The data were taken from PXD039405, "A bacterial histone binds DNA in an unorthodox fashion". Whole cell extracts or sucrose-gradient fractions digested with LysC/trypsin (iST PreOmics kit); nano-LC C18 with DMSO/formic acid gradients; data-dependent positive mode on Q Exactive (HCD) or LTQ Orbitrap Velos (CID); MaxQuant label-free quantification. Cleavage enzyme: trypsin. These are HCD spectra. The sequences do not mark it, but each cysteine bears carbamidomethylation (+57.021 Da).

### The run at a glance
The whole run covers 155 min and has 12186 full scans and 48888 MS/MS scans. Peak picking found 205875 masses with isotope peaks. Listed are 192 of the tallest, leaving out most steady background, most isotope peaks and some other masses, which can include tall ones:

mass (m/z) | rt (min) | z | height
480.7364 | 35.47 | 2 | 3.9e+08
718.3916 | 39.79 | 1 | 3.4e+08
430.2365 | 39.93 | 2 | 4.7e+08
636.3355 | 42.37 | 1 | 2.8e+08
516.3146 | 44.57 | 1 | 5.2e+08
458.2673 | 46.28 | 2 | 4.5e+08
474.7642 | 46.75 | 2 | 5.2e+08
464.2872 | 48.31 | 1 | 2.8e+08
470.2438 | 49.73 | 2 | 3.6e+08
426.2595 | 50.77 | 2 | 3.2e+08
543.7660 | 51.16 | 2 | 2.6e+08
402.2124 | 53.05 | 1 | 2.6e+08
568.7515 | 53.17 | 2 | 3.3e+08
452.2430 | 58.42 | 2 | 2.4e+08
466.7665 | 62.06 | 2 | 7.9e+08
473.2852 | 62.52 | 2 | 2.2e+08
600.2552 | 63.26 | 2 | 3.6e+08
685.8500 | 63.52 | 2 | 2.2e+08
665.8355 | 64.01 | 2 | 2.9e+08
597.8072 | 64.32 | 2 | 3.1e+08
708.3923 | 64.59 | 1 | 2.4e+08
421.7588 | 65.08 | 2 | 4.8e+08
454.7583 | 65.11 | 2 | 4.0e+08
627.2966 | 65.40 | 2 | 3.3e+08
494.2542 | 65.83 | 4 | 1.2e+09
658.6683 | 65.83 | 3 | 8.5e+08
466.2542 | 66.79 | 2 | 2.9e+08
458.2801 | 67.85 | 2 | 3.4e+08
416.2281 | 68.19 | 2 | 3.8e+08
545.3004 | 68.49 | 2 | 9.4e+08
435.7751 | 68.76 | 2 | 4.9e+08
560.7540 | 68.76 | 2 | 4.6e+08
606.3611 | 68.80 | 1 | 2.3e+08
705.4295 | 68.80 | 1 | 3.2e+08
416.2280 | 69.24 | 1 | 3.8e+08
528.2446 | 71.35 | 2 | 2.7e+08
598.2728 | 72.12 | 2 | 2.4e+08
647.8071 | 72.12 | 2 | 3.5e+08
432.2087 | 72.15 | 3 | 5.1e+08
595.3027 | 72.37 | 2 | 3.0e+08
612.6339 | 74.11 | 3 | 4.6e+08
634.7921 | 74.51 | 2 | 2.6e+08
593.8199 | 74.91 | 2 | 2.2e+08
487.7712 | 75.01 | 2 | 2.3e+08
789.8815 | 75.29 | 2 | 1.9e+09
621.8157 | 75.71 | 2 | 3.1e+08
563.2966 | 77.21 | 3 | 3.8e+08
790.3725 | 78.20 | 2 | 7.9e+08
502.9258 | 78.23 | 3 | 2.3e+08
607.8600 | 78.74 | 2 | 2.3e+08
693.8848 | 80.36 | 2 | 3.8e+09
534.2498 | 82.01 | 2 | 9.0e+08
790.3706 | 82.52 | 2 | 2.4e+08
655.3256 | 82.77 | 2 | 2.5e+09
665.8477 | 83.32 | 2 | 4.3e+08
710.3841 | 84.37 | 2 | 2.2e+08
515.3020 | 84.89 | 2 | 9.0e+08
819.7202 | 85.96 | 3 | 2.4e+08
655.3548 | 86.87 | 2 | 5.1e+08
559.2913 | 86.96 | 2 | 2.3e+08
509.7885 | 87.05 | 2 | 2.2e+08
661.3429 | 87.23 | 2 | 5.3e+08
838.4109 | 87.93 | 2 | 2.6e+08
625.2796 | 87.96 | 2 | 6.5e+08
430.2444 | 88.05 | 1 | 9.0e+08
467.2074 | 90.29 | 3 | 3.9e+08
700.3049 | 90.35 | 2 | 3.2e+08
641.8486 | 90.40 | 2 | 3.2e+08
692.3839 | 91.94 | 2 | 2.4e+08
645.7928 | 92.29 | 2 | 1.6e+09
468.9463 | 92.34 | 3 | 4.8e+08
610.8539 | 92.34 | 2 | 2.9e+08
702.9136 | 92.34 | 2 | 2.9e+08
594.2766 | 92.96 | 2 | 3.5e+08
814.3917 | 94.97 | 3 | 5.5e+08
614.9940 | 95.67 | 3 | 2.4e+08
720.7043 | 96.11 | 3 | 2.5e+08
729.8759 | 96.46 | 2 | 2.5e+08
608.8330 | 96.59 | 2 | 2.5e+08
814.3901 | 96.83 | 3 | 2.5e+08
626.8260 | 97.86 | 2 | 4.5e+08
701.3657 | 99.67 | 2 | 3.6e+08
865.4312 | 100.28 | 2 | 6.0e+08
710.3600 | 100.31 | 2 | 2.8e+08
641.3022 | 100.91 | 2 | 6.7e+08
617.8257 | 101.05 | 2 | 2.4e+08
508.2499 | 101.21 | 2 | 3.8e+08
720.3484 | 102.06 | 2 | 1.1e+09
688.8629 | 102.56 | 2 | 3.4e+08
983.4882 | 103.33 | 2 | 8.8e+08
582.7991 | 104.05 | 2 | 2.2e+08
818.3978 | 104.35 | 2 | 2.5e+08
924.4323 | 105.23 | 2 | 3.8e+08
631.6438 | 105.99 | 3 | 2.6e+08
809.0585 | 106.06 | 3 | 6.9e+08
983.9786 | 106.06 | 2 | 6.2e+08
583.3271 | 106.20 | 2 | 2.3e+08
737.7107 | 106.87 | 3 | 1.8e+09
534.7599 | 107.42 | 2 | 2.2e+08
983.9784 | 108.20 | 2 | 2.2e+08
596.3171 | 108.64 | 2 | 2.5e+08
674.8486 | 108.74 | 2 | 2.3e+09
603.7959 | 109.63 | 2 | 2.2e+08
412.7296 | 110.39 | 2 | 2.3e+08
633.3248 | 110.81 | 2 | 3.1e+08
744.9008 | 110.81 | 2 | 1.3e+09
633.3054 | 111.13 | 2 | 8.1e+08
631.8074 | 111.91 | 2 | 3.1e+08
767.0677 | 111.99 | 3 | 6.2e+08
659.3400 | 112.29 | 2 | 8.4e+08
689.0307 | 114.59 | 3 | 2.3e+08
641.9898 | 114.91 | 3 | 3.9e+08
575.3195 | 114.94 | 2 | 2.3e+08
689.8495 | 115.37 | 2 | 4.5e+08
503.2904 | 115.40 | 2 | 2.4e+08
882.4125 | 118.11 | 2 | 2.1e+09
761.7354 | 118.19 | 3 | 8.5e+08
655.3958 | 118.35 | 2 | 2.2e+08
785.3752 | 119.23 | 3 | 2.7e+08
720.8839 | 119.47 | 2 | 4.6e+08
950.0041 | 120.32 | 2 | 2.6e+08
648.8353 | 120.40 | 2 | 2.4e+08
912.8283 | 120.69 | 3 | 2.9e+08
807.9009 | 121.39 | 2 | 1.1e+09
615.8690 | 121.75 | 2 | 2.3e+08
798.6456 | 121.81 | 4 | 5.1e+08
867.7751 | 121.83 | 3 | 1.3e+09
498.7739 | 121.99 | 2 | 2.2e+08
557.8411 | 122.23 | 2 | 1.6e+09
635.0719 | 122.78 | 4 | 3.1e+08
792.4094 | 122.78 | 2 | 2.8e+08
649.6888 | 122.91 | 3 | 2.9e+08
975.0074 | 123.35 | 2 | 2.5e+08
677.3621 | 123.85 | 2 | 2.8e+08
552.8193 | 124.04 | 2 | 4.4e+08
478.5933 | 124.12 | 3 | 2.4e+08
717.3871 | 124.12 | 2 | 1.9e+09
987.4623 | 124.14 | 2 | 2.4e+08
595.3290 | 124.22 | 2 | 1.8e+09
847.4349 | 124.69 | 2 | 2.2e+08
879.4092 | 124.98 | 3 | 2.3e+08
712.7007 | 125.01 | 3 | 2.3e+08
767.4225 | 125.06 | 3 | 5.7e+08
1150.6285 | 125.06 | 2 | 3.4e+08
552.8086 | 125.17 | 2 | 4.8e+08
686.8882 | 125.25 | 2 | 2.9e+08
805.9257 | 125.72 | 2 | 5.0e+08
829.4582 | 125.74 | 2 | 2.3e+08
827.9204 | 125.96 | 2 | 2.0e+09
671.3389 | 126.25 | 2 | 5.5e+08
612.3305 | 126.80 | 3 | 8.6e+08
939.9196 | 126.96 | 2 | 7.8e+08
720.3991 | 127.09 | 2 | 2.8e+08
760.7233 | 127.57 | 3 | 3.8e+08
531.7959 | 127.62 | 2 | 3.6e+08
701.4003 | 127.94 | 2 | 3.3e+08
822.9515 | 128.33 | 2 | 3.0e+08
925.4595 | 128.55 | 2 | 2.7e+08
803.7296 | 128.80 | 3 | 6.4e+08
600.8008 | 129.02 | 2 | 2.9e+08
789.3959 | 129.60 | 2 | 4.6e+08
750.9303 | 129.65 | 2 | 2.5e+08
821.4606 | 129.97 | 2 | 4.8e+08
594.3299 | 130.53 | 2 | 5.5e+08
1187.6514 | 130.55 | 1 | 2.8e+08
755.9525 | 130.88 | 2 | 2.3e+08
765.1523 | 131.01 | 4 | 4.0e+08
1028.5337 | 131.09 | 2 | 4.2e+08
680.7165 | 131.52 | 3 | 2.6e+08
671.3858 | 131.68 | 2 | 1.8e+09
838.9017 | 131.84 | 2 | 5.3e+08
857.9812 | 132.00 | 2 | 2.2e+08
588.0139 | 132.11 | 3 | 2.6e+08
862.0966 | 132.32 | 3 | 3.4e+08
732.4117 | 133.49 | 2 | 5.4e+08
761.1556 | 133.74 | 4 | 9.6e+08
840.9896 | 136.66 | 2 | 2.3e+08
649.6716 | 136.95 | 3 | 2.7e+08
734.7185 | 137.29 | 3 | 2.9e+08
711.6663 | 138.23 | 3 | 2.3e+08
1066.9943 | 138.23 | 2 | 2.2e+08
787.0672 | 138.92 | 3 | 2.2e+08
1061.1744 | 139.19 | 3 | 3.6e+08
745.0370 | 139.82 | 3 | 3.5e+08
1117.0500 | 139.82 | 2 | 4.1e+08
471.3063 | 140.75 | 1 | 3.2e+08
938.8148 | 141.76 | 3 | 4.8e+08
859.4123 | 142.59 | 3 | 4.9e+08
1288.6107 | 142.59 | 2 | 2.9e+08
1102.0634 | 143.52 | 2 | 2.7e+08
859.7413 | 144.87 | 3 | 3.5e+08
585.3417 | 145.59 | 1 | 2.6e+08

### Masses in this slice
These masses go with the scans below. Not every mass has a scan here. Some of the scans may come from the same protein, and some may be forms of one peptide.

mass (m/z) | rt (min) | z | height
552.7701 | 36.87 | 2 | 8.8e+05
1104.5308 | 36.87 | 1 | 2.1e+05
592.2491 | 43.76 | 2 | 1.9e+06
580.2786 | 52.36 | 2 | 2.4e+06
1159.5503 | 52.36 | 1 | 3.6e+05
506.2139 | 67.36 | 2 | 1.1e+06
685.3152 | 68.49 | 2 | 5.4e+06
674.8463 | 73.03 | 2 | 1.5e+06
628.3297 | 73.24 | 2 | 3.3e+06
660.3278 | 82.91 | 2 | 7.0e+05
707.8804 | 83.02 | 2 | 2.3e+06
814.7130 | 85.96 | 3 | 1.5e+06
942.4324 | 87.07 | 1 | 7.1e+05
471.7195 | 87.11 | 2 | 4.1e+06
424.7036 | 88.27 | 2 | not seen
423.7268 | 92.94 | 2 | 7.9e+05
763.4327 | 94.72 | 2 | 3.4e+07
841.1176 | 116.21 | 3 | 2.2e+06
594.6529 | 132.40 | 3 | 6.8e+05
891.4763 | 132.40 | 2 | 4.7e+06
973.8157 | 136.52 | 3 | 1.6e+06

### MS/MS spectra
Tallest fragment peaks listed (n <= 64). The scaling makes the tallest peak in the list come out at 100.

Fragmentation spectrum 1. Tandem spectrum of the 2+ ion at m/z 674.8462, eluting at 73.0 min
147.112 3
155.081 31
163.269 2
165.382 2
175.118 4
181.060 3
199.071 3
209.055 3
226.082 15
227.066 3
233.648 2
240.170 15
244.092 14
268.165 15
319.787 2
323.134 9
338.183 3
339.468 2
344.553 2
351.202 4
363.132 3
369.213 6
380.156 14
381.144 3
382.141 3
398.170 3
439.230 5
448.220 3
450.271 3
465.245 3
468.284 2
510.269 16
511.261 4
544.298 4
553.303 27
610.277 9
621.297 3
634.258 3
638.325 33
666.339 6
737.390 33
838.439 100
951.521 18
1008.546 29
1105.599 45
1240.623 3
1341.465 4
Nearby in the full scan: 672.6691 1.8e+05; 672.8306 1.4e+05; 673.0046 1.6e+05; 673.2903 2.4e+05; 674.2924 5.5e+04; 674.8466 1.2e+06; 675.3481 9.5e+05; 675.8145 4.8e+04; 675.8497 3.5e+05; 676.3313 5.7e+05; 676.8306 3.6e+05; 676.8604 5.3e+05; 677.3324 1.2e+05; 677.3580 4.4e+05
Peaks accounted for: 175.118 [y1 +R], 338.183 [y2 +Y], 439.230 [y3 +T], 510.269 [y4 +A], 638.325 [y5 +Q], 737.390 [y6 +V], 838.439 [y7 +T], 951.521 [y8 +I], 1008.546 [y9 +G], 1105.599 [y10 +P], 553.303 [y10^2], 244.092 [b2 +EN], 398.170 [b4 +PG], 621.297 [y5-17], 544.298 [y10-18^2], 226.082 [b2-18], 227.066 [b2-17], 323.134 [b3-18], 380.156 [b4-18], 381.144 [b4-17], 666.339 [parent-17^2], 155.081 [int(PG)], 268.165 [int(PGI)], 369.213 [int(PGIT)], 468.284 [int(PGITV)]
Possible sequences:
1. ENPGITVQATYR | 99%

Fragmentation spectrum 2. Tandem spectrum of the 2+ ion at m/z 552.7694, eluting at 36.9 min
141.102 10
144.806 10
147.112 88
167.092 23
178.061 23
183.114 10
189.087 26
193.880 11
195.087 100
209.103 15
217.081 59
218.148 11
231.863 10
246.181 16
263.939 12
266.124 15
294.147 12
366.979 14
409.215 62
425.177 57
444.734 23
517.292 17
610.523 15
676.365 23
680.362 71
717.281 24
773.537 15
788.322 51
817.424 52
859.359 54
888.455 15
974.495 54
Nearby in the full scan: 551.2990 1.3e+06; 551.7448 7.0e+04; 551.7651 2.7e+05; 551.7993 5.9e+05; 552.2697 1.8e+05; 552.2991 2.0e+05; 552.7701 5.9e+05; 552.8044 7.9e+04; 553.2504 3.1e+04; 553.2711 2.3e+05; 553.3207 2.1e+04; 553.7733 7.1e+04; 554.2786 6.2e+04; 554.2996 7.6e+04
Peaks accounted for: 147.112 [y1 +K], 246.181 [y2 +V], 517.292 [y5 +EAA], 680.362 [y6 +Y], 817.424 [y7 +H], 409.215 [y7^2], 888.455 [y8 +A], 444.734 [y8^2], 217.081 [b2 +SE], 425.177 [b4 +AH], 717.281 [b6 +YE], 788.322 [b7 +A], 859.359 [b8 +A], 189.087 [a2], 209.103 [int(AH)]
Possible sequences:
1. SEAHYEAAVK | 99%

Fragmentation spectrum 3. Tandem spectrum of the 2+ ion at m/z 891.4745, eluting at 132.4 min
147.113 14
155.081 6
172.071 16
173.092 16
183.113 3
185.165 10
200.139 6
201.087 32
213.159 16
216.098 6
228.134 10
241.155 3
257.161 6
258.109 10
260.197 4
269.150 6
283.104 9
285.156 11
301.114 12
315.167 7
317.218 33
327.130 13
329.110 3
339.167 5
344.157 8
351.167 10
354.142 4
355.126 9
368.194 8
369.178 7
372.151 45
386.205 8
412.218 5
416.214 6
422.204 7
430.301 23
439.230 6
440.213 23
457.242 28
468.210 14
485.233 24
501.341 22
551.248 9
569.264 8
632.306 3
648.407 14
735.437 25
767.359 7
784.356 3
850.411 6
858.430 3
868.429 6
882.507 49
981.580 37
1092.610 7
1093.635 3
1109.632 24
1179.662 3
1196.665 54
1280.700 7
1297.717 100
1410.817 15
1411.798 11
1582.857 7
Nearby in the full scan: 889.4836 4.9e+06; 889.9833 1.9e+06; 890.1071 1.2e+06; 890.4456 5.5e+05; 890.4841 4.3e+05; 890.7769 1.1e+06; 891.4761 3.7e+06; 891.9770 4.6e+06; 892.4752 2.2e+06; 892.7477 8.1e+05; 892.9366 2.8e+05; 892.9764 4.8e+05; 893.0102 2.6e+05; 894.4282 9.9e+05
Peaks accounted for: 147.113 [y1 +K], 260.197 [y2 +I], 317.218 [y3 +G], 430.301 [y4 +I], 501.341 [y5 +A], 648.407 [y6 +F], 735.437 [y7 +S], 882.507 [y8 +F], 981.580 [y9 +V], 1109.632 [y10 +Q], 1196.665 [y11 +S], 1297.717 [y12 +T], 1410.817 [y13 +I], 201.087 [b2 +AE], 258.109 [b3 +G], 372.151 [b4 +N], 485.233 [b5 +I], 1092.610 [y10-17], 1280.700 [y12-17], 354.142 [b4-18], 355.126 [b4-17], 468.210 [b5-17], 569.264 [b6-17], 784.356 [b8-17], 173.092 [a2], 344.157 [a4], 457.242 [a5], 172.071 [int(GN)], 200.139 [int(NI-28)], 216.098 [int(SQ)], 228.134 [int(NI)], 283.104 [int(EGN-18)], 285.156 [int(GNI)], 301.114 [int(EGN)], 315.167 [int(SQV)], 386.205 [int(GNIT)], 416.214 [int(NITS)]
Possible sequences:
1. AEGNITSQVFSFAIGIK | 99%

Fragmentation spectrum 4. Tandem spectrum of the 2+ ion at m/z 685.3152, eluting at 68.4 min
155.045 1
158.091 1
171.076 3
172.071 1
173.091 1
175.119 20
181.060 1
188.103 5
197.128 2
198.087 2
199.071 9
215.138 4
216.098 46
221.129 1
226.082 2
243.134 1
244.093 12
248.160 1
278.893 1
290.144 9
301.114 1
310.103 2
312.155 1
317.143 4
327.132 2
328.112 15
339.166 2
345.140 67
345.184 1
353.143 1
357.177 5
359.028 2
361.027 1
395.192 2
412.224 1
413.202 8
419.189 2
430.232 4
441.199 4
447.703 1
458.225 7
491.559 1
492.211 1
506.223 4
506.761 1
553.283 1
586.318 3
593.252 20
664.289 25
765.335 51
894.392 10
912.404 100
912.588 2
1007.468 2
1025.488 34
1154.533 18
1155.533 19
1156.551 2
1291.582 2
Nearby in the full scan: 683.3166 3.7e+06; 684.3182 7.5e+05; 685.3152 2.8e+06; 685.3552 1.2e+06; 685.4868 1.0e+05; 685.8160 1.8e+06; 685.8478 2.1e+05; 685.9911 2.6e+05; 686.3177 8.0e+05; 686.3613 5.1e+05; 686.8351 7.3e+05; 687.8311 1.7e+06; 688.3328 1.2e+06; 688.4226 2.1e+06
Peaks accounted for: 175.119 [y1 +R], 290.144 [y2 +D], 419.189 [y3 +E], 506.223 [y4 +S], 593.252 [y5 +S], 664.289 [y6 +A], 765.335 [y7 +T], 912.404 [y8 +F], 1025.488 [y9 +I], 1154.533 [y10 +E], 216.098 [b2 +TN], 345.140 [b3 +E], 458.225 [b4 +I], 158.091 [y1-17], 894.392 [y8-18], 447.703 [y8-18^2], 198.087 [b2-18], 199.071 [b2-17], 327.132 [b3-18], 328.112 [b3-17], 441.199 [b4-17], 188.103 [a2], 317.143 [a3], 430.232 [a4], 173.091 [int(TA)], 215.138 [int(EI-28)], 226.082 [int(NE-18)], 243.134 [int(EI)], 244.093 [int(NE)], 339.166 [int(NEI-18)], 357.177 [int(NEI)], 1155.533 [y10 13C]
Possible sequences:
1. TNEIFTASSEDR | 99%

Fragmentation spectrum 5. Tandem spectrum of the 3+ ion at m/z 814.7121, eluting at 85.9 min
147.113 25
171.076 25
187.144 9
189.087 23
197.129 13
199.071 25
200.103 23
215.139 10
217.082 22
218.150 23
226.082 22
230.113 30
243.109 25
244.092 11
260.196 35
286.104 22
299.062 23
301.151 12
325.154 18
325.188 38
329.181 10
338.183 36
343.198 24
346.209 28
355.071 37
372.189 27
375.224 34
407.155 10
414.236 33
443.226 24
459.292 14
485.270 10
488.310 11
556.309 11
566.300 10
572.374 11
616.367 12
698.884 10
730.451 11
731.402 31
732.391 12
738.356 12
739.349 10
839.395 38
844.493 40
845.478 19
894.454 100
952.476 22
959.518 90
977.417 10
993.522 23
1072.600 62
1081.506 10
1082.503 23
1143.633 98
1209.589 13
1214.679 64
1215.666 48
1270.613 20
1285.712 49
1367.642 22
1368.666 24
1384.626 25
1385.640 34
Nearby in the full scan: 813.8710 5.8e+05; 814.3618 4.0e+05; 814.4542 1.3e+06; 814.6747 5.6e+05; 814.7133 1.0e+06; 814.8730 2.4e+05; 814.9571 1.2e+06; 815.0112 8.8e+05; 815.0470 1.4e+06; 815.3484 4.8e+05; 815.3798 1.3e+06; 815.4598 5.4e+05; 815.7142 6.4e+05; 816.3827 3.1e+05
Peaks accounted for: 147.113 [y1 +K], 218.150 [y2 +A], 346.209 [y3 +Q], 1082.503 [y9], 244.092 [b2 +EN], 372.189 [b3 +K], 443.226 [b4 +A], 329.181 [y3-17], 226.082 [b2-18]
Possible sequences:
1. ENKAAM[Oxidation]LINGDWSWGDYQQAK selected as M+1 | 60%

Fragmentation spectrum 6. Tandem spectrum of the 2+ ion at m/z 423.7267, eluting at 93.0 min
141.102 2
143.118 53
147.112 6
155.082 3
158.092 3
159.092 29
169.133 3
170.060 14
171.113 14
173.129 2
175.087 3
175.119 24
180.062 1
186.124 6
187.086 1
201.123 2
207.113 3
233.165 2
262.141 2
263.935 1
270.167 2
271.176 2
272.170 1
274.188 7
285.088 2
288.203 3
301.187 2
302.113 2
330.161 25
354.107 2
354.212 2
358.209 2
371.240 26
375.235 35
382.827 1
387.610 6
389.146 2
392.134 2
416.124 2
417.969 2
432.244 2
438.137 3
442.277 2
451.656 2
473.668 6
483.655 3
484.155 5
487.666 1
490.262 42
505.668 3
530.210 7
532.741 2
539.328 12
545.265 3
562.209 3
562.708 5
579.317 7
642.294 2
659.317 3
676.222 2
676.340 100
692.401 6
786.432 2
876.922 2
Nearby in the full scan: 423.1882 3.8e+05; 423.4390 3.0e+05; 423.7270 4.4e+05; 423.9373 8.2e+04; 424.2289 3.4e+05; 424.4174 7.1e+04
Peaks accounted for: 175.119 [y1 +R], 288.203 [y2 +L], 375.235 [y3 +S], 490.262 [y4 +D], 676.340 [y5 +W], 171.113 [b2 +AV], 158.092 [y1-17], 271.176 [y2-17], 358.209 [y3-17], 659.317 [y5-17], 330.161 [y5-17^2], 143.118 [a2], 173.129 [int(SL-28)], 201.123 [int(SL)], 302.113 [int(WD)], 389.146 [int(WDS)], 159.092 [immonium W]
Possible sequences:
1. AVWDSLR | 99%

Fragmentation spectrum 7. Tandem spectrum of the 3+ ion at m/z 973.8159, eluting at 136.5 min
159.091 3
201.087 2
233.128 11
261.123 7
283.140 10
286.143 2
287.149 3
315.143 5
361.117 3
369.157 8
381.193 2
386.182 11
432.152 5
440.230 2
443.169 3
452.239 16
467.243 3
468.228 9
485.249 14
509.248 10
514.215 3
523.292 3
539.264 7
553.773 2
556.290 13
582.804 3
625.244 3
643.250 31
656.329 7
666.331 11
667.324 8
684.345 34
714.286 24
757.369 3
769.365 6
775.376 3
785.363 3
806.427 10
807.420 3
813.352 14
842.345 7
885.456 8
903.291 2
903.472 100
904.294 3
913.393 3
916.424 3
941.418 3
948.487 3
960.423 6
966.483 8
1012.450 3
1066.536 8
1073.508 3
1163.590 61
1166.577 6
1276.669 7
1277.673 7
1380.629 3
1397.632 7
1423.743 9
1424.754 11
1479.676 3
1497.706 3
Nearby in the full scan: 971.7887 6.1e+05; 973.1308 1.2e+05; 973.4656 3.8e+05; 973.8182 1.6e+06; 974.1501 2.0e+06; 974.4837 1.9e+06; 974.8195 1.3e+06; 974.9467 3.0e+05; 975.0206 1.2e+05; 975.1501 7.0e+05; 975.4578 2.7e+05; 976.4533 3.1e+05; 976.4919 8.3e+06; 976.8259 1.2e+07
Peaks accounted for: 523.292 [y4], 806.427 [y6 +PW], 903.472 [y7 +P], 452.239 [y7^2], 1066.536 [y8 +Y], 1163.590 [y9 +P], 1276.669 [y10 +L], 1423.743 [y11 +F], 315.143 [b2 +QW], 386.182 [b3 +A], 485.249 [b4 +V], 556.290 [b5 +A], 684.345 [b6 +Q], 966.483 [b9 +PGQ], 1397.632 [b13], 885.456 [y7-18], 369.157 [b3-17], 467.243 [b4-18], 468.228 [b4-17], 539.264 [b5-17], 666.331 [b6-18], 667.324 [b6-17], 1479.676 [b14-17], 287.149 [a2], 201.087 [int(AE)], 233.128 [int(PY-28)], 261.123 [int(PY)], 283.140 [int(QPG)], 361.117 [int(CAE)], 381.193 [int(PPW)], 432.152 [int(CAEA)], 443.169 [int(PGQC)], 509.248 [int(PPWQ)], 643.250 [int(PGQCAE)], 757.369 [int(PPWQFT)], 769.365 [int(PYPPWQ)], 159.091 [immonium W], 1277.673 [y10 13C], 1424.754 [y11 13C]
Possible sequences:
1. QWAVAQPGQCAEAVFLPYPPWQFTK | 99%

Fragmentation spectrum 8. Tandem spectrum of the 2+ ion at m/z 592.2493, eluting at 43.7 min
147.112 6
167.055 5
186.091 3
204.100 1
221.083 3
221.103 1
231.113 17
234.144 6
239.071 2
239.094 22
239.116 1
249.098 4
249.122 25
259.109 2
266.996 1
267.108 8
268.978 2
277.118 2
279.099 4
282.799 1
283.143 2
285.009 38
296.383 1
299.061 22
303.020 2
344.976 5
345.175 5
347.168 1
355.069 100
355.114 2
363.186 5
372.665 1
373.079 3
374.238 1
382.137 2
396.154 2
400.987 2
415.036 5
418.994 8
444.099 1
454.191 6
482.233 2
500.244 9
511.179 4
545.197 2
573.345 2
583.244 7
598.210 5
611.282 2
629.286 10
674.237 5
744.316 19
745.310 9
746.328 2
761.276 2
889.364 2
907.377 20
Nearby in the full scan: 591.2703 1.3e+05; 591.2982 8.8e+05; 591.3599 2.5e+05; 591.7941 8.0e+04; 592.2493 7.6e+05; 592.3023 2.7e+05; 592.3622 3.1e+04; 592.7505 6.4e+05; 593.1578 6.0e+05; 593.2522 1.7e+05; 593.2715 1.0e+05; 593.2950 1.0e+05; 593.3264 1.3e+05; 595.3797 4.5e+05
Peaks accounted for: 147.112 [y1 +K], 234.144 [y2 +S], 363.186 [y3 +E], 500.244 [y4 +H], 629.286 [y5 +E], 744.316 [y6 +D], 907.377 [y7 +Y], 454.191 [y7^2], 277.118 [b2 +EF], 345.175 [y3-18], 482.233 [y4-18], 611.282 [y5-18], 889.364 [y7-18], 259.109 [b2-18], 249.122 [a2], 583.244 [parent-18^2], 382.137 [int(DEH)], 511.179 [int(DEHE)], 545.197 [int(YDEH)]
Possible sequences:
1. EFYDEHESK | 99%

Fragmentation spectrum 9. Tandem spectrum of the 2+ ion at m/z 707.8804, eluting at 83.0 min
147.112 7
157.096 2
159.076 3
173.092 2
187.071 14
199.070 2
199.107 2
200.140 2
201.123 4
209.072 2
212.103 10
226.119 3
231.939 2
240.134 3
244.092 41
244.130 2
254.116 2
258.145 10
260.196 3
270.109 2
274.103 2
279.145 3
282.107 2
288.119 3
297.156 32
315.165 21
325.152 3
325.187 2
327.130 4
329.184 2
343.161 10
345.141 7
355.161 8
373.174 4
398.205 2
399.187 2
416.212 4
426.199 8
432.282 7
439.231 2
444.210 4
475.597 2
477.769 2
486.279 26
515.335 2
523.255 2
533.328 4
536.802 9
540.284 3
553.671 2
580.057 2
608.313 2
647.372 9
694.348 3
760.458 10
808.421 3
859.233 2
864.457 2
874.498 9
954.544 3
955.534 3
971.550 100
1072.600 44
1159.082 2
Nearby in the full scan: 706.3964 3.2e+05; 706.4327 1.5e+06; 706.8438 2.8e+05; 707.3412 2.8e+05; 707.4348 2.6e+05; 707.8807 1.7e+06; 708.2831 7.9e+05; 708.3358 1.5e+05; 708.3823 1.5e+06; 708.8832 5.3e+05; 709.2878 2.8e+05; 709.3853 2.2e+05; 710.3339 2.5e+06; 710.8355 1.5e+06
Peaks accounted for: 147.112 [y1 +K], 260.196 [y2 +L], 432.282 [y4 +TA], 533.328 [y5 +T], 647.372 [y6 +N], 760.458 [y7 +L], 874.498 [y8 +N], 971.550 [y9 +P], 486.279 [y9^2], 1072.600 [y10 +T], 536.802 [y10^2], 187.071 [b2 +AD], 244.092 [b3 +G], 343.161 [b4 +V], 444.210 [b5 +T], 477.769 [y9-17^2], 325.152 [b4-18], 426.199 [b5-18], 523.255 [b6-18], 159.076 [a2], 315.165 [a4], 416.212 [a5], 157.096 [int(GV)], 173.092 [int(TA)], 199.107 [int(TP)], 201.123 [int(VT)], 212.103 [int(PN)], 240.134 [int(GVT-18)], 258.145 [int(GVT)], 325.187 [int(PNL)], 329.184 [int(LNT)], 373.174 [int(DGVT)], 439.231 [int(PNLN)]
Possible sequences:
1. ADGVTPNLNTTALK | 99%

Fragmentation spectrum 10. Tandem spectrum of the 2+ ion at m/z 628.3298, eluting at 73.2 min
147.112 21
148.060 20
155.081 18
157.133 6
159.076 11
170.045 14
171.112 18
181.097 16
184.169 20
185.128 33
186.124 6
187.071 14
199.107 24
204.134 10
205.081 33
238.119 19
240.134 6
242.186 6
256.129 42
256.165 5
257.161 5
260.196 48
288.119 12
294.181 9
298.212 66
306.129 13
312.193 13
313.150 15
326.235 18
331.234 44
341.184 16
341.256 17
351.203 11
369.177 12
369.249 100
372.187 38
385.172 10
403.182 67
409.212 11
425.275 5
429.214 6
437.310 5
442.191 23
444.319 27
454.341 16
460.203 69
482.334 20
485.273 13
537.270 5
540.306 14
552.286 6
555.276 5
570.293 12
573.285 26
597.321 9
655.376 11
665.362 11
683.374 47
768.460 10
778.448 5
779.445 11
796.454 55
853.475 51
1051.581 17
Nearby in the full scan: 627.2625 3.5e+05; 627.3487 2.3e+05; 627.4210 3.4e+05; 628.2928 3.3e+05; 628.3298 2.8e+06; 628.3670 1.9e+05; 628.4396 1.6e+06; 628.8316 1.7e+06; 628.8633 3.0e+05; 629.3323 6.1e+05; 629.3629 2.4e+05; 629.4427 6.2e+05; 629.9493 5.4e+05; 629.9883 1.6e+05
Peaks accounted for: 148.060 [y1 +E], 205.081 [y2 +G], 306.129 [y3 +T], 403.182 [y4 +P], 460.203 [y5 +G], 573.285 [y6 +L], 257.161 [b2 +KQ], 372.187 [b3 +D], 570.293 [b5 +PT], 683.374 [b6 +I], 796.454 [b7 +L], 853.475 [b8 +G], 1051.581 [b10 +PT], 187.071 [y2-18], 288.119 [y3-18], 385.172 [y4-18], 442.191 [y5-18], 555.276 [y6-18], 240.134 [b2-17], 665.362 [b6-18], 778.448 [b7-18], 655.376 [a6], 768.460 [a7], 155.081 [int(GP)], 159.076 [int(TG)], 171.112 [int(LG)], 181.097 [int(PT-18)], 199.107 [int(PT)], 238.119 [int(GPT-18)], 256.129 [int(GPT)], 294.181 [int(PTI-18)], 312.193 [int(PTI)], 313.150 [int(GPTG)], 425.275 [int(PTIL)]
Possible sequences:
1. KQDPTILGPTGE | 99%

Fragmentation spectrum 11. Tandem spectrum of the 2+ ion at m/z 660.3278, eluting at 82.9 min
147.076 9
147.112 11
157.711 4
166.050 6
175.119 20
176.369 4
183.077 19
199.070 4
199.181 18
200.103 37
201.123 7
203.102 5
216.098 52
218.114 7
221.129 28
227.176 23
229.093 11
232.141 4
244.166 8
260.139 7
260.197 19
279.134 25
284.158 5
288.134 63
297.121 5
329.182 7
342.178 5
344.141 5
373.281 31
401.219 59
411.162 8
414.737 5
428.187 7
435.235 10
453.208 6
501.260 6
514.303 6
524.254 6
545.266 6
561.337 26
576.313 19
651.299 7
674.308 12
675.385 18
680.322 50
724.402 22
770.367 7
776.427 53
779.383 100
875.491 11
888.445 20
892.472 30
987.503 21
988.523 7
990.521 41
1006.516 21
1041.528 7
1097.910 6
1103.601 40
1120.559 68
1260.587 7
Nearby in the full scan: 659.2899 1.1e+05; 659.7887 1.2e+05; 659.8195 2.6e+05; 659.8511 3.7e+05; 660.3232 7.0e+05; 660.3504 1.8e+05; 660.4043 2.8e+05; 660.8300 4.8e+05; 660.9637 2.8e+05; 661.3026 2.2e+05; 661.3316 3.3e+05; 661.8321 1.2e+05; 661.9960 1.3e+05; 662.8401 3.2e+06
Peaks accounted for: 279.134 [y2 +PY], 435.235 [y3 +R], 680.322 [y5 +NM], 779.383 [y6 +V], 892.472 [y7 +I], 1006.516 [y8 +N], 1120.559 [y9 +N], 200.103 [b2 +AQ], 428.187 [b4 +NN], 1041.528 [b9], 183.077 [b2-17], 297.121 [b3-17], 411.162 [b4-17], 342.178 [int(NNI)], 501.260 [int(VNMR)]
Possible sequences:
1. AQNNIVNMRPY | 99%

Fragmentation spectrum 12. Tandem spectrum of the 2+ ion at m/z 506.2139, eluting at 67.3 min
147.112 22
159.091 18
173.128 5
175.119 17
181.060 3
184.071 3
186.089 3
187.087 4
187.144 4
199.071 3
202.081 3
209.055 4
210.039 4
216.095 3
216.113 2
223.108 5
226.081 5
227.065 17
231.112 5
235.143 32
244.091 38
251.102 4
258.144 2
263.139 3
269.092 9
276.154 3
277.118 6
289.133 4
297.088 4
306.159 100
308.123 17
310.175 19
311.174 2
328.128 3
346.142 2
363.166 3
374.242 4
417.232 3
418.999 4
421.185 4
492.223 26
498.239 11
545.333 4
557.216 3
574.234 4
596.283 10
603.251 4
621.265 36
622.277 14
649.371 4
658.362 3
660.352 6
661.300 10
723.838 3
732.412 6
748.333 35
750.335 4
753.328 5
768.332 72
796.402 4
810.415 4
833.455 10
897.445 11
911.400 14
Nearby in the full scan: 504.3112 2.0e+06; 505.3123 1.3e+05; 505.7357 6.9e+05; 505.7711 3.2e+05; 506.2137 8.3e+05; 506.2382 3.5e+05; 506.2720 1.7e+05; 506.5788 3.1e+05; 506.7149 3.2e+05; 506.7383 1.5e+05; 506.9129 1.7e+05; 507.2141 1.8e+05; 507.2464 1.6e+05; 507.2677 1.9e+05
Peaks accounted for: 175.119 [y1 +R], 306.159 [y2 +M], 421.185 [y3 +D], 492.223 [y4 +A], 621.265 [y5 +E], 768.332 [y6 +F], 244.091 [b2 +DQ], 289.133 [y2-17], 603.251 [y5-18], 226.081 [b2-18], 227.065 [b2-17], 216.095 [a2], 363.166 [a3], 277.118 [int(FE)]
Possible sequences:
1. DQFEADMR | 99%
Likely co-fragmented peptide: VYSYGMYK, charge 2, m/z 505.74; its peaks: 147.112 [y1], 263.139 [b2], 310.175 [y2], 498.239 [y4], 661.300 [y5], 748.333 [y6], 911.400 [y7]

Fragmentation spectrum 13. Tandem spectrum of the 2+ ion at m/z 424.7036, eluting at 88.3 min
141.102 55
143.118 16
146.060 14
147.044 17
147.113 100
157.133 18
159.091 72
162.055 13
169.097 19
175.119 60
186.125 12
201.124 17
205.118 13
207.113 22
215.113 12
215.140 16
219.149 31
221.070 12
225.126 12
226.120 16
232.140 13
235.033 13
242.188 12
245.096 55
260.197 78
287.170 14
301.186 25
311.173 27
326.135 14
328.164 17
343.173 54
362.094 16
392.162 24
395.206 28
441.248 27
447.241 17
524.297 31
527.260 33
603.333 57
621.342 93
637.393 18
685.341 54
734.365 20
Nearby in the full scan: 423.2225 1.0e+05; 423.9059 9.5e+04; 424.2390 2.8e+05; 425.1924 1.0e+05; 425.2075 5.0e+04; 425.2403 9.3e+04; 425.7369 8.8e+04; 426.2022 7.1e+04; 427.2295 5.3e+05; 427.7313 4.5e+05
Peaks accounted for: nothing assigned
Possible sequences: unknown

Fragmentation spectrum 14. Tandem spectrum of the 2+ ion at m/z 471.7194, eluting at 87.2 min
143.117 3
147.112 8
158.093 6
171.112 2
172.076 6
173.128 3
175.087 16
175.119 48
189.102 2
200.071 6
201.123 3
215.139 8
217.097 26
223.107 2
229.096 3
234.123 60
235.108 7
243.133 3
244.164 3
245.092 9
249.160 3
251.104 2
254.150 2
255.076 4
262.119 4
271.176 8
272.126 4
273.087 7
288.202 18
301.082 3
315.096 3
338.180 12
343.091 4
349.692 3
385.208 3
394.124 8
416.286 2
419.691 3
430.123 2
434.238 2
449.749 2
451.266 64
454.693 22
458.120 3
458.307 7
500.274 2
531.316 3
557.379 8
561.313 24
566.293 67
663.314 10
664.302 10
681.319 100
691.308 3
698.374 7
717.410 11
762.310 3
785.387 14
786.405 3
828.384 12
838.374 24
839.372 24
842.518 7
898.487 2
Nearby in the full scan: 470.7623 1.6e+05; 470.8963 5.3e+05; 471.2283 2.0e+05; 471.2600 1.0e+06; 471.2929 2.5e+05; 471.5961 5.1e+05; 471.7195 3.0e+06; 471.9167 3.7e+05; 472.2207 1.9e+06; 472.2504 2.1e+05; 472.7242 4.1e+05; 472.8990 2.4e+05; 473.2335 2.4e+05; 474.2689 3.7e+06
Peaks accounted for: 175.119 [y1 +R], 288.202 [y2 +I], 451.266 [y3 +Y], 566.293 [y4 +D], 681.319 [y5 +D], 828.384 [y6 +F], 262.119 [b2 +NF], 158.093 [y1-17], 271.176 [y2-17], 434.238 [y3-17], 663.314 [y5-18], 245.092 [b2-17], 234.123 [a2], 394.124 [int(DDY)]
Possible sequences:
1. NFDDYIR | 99%

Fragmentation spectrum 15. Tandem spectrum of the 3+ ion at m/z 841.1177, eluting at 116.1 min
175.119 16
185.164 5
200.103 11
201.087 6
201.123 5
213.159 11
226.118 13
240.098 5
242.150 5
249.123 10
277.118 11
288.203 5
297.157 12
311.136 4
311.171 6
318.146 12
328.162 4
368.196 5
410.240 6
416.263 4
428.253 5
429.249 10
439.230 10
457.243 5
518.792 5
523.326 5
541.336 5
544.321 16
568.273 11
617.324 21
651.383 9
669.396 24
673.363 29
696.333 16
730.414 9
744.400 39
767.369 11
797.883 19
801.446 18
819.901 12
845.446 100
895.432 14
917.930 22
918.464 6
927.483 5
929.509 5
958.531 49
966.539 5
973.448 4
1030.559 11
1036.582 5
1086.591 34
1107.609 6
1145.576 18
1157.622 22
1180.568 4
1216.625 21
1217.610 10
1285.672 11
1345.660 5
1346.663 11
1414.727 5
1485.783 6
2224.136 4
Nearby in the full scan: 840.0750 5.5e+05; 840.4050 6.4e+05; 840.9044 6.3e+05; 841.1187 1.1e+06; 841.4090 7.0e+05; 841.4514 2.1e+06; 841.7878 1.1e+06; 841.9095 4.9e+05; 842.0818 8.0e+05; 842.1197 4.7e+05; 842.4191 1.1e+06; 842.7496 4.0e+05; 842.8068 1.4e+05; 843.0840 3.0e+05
Peaks accounted for: 175.119 [y1 +R], 288.203 [y2 +I], 416.263 [y3 +Q], 544.321 [y4 +Q], 673.363 [y5 +E], 744.400 [y6 +A], 845.446 [y7 +T], 958.531 [y8 +I], 1086.591 [y9 +Q], 1157.622 [y10 +A], 1285.672 [y11 +Q], 1414.727 [y12 +E], 213.159 [b2 +VL], 428.253 [b5 +AGS], 541.336 [b6 +L], 669.396 [b7 +Q], 1036.582 [b11], 1107.609 [b12 +A], 918.464 [y17-17^2], 410.240 [b5-18], 523.326 [b6-18], 651.383 [b7-18], 185.164 [a2], 200.103 [int(QA)], 201.087 [int(AE)], 201.123 [int(SL)], 226.118 [int(QP)], 242.150 [int(LQ)], 297.157 [int(PQA)], 328.162 [int(QAQ)], 439.230 [int(PQAAA)], 568.273 [int(PQAAAE)]
Possible sequences:
1. VLAGSLQPQAAAEQAQITAEQQIR | 99%

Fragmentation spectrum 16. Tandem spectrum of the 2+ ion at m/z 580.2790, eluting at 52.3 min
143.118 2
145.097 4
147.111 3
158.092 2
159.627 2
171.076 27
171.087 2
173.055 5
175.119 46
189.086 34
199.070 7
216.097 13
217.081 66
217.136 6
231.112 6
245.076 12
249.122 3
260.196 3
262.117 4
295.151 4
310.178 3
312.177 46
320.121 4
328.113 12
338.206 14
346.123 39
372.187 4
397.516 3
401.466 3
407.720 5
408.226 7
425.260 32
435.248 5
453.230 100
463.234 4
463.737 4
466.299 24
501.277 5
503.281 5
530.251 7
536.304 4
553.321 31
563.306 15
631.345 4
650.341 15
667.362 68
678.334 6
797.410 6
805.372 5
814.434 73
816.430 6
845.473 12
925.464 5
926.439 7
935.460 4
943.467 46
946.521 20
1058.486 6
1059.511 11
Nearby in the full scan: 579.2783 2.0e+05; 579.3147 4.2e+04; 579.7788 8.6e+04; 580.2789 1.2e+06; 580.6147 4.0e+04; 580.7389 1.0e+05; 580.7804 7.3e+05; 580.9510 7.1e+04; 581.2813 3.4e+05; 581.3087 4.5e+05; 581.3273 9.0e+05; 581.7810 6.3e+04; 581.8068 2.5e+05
Peaks accounted for: 175.119 [y1 +R], 312.177 [y2 +H], 425.260 [y3 +L], 553.321 [y4 +Q], 667.362 [y5 +N], 814.434 [y6 +F], 407.720 [y6^2], 943.467 [y7 +E], 1058.486 [y8 +D], 217.081 [b2 +TD], 346.123 [b3 +E], 158.092 [y1-17], 295.151 [y2-17], 536.304 [y4-17], 650.341 [y5-17], 797.410 [y6-17], 925.464 [y7-18], 926.439 [y7-17], 463.234 [y7-18^2], 199.070 [b2-18], 328.113 [b3-18], 189.086 [a2], 245.076 [int(DE)], 262.117 [int(FN)], 463.737 [y7-18^2 13C]
Possible sequences:
1. TDEFNQLHR | 99%

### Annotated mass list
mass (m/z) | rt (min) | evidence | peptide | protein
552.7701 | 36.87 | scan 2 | SEAHYEAAVK | malF
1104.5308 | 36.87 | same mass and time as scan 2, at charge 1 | SEAHYEAAVK | malF
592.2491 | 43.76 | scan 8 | EFYDEHESK | Uncharacterized protein (Q6MQ44)
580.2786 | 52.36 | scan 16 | TDEFNQLHR | Uncharacterized protein (Q6MQ44)
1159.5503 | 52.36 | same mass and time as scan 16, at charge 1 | TDEFNQLHR | Uncharacterized protein (Q6MQ44)
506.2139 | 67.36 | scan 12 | DQFEADMR | Uncharacterized protein (Q6MQ44)
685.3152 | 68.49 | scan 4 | TNEIFTASSEDR | Uncharacterized protein (Q6ML58)
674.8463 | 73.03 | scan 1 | ENPGITVQATYR | malF
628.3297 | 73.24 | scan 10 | KQDPTILGPTGE | Uncharacterized protein (Q6MQ44)
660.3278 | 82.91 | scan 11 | AQNNIVNMRPY | atpG
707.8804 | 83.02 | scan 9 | ADGVTPNLNTTALK | malF
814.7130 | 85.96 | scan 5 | ENKAAM[Oxidation]LINGDWSWGDYQQAK selected as M+1 (uncertain) | malF, if the peptide is right
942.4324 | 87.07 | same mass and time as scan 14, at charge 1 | NFDDYIR | Uncharacterized protein (Q6MQ44)
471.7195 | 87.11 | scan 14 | NFDDYIR | Uncharacterized protein (Q6MQ44)
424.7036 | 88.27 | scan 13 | unknown | -
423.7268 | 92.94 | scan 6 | AVWDSLR | malF
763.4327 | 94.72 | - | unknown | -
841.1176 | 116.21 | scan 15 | VLAGSLQPQAAAEQAQITAEQQIR | malF
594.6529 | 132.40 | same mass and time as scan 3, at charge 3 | AEGNITSQVFSFAIGIK | Uncharacterized protein (Q6ML58)
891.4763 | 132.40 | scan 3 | AEGNITSQVFSFAIGIK | Uncharacterized protein (Q6ML58)
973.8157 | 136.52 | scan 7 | QWAVAQPGQCAEAVFLPYPPWQFTK | Uncharacterized protein (Q6ML58)

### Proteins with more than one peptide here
- Scans 1, 2, 6, 9 and 15: 5 peptides of Maltose/maltodextrin transport permease homologue (malF, Q6MNM0). These scans cover residues 47-58, 199-212, 298-307, 367-373 and 379-402 of its 733 residues. Scan 5 may belong here too.
- Scans 3, 4 and 7: 3 peptides of Uncharacterized protein (Bd2162, Q6ML58). These scans cover residues 58-74 and 78-114 of its 131 residues.
- Scans 8, 10, 12, 14 and 16: 5 peptides of Uncharacterized protein (Bd0641, Q6MQ44). These scans cover residues 325-333, 346-353, 358-364, 367-375 and 415-426 of its 426 residues.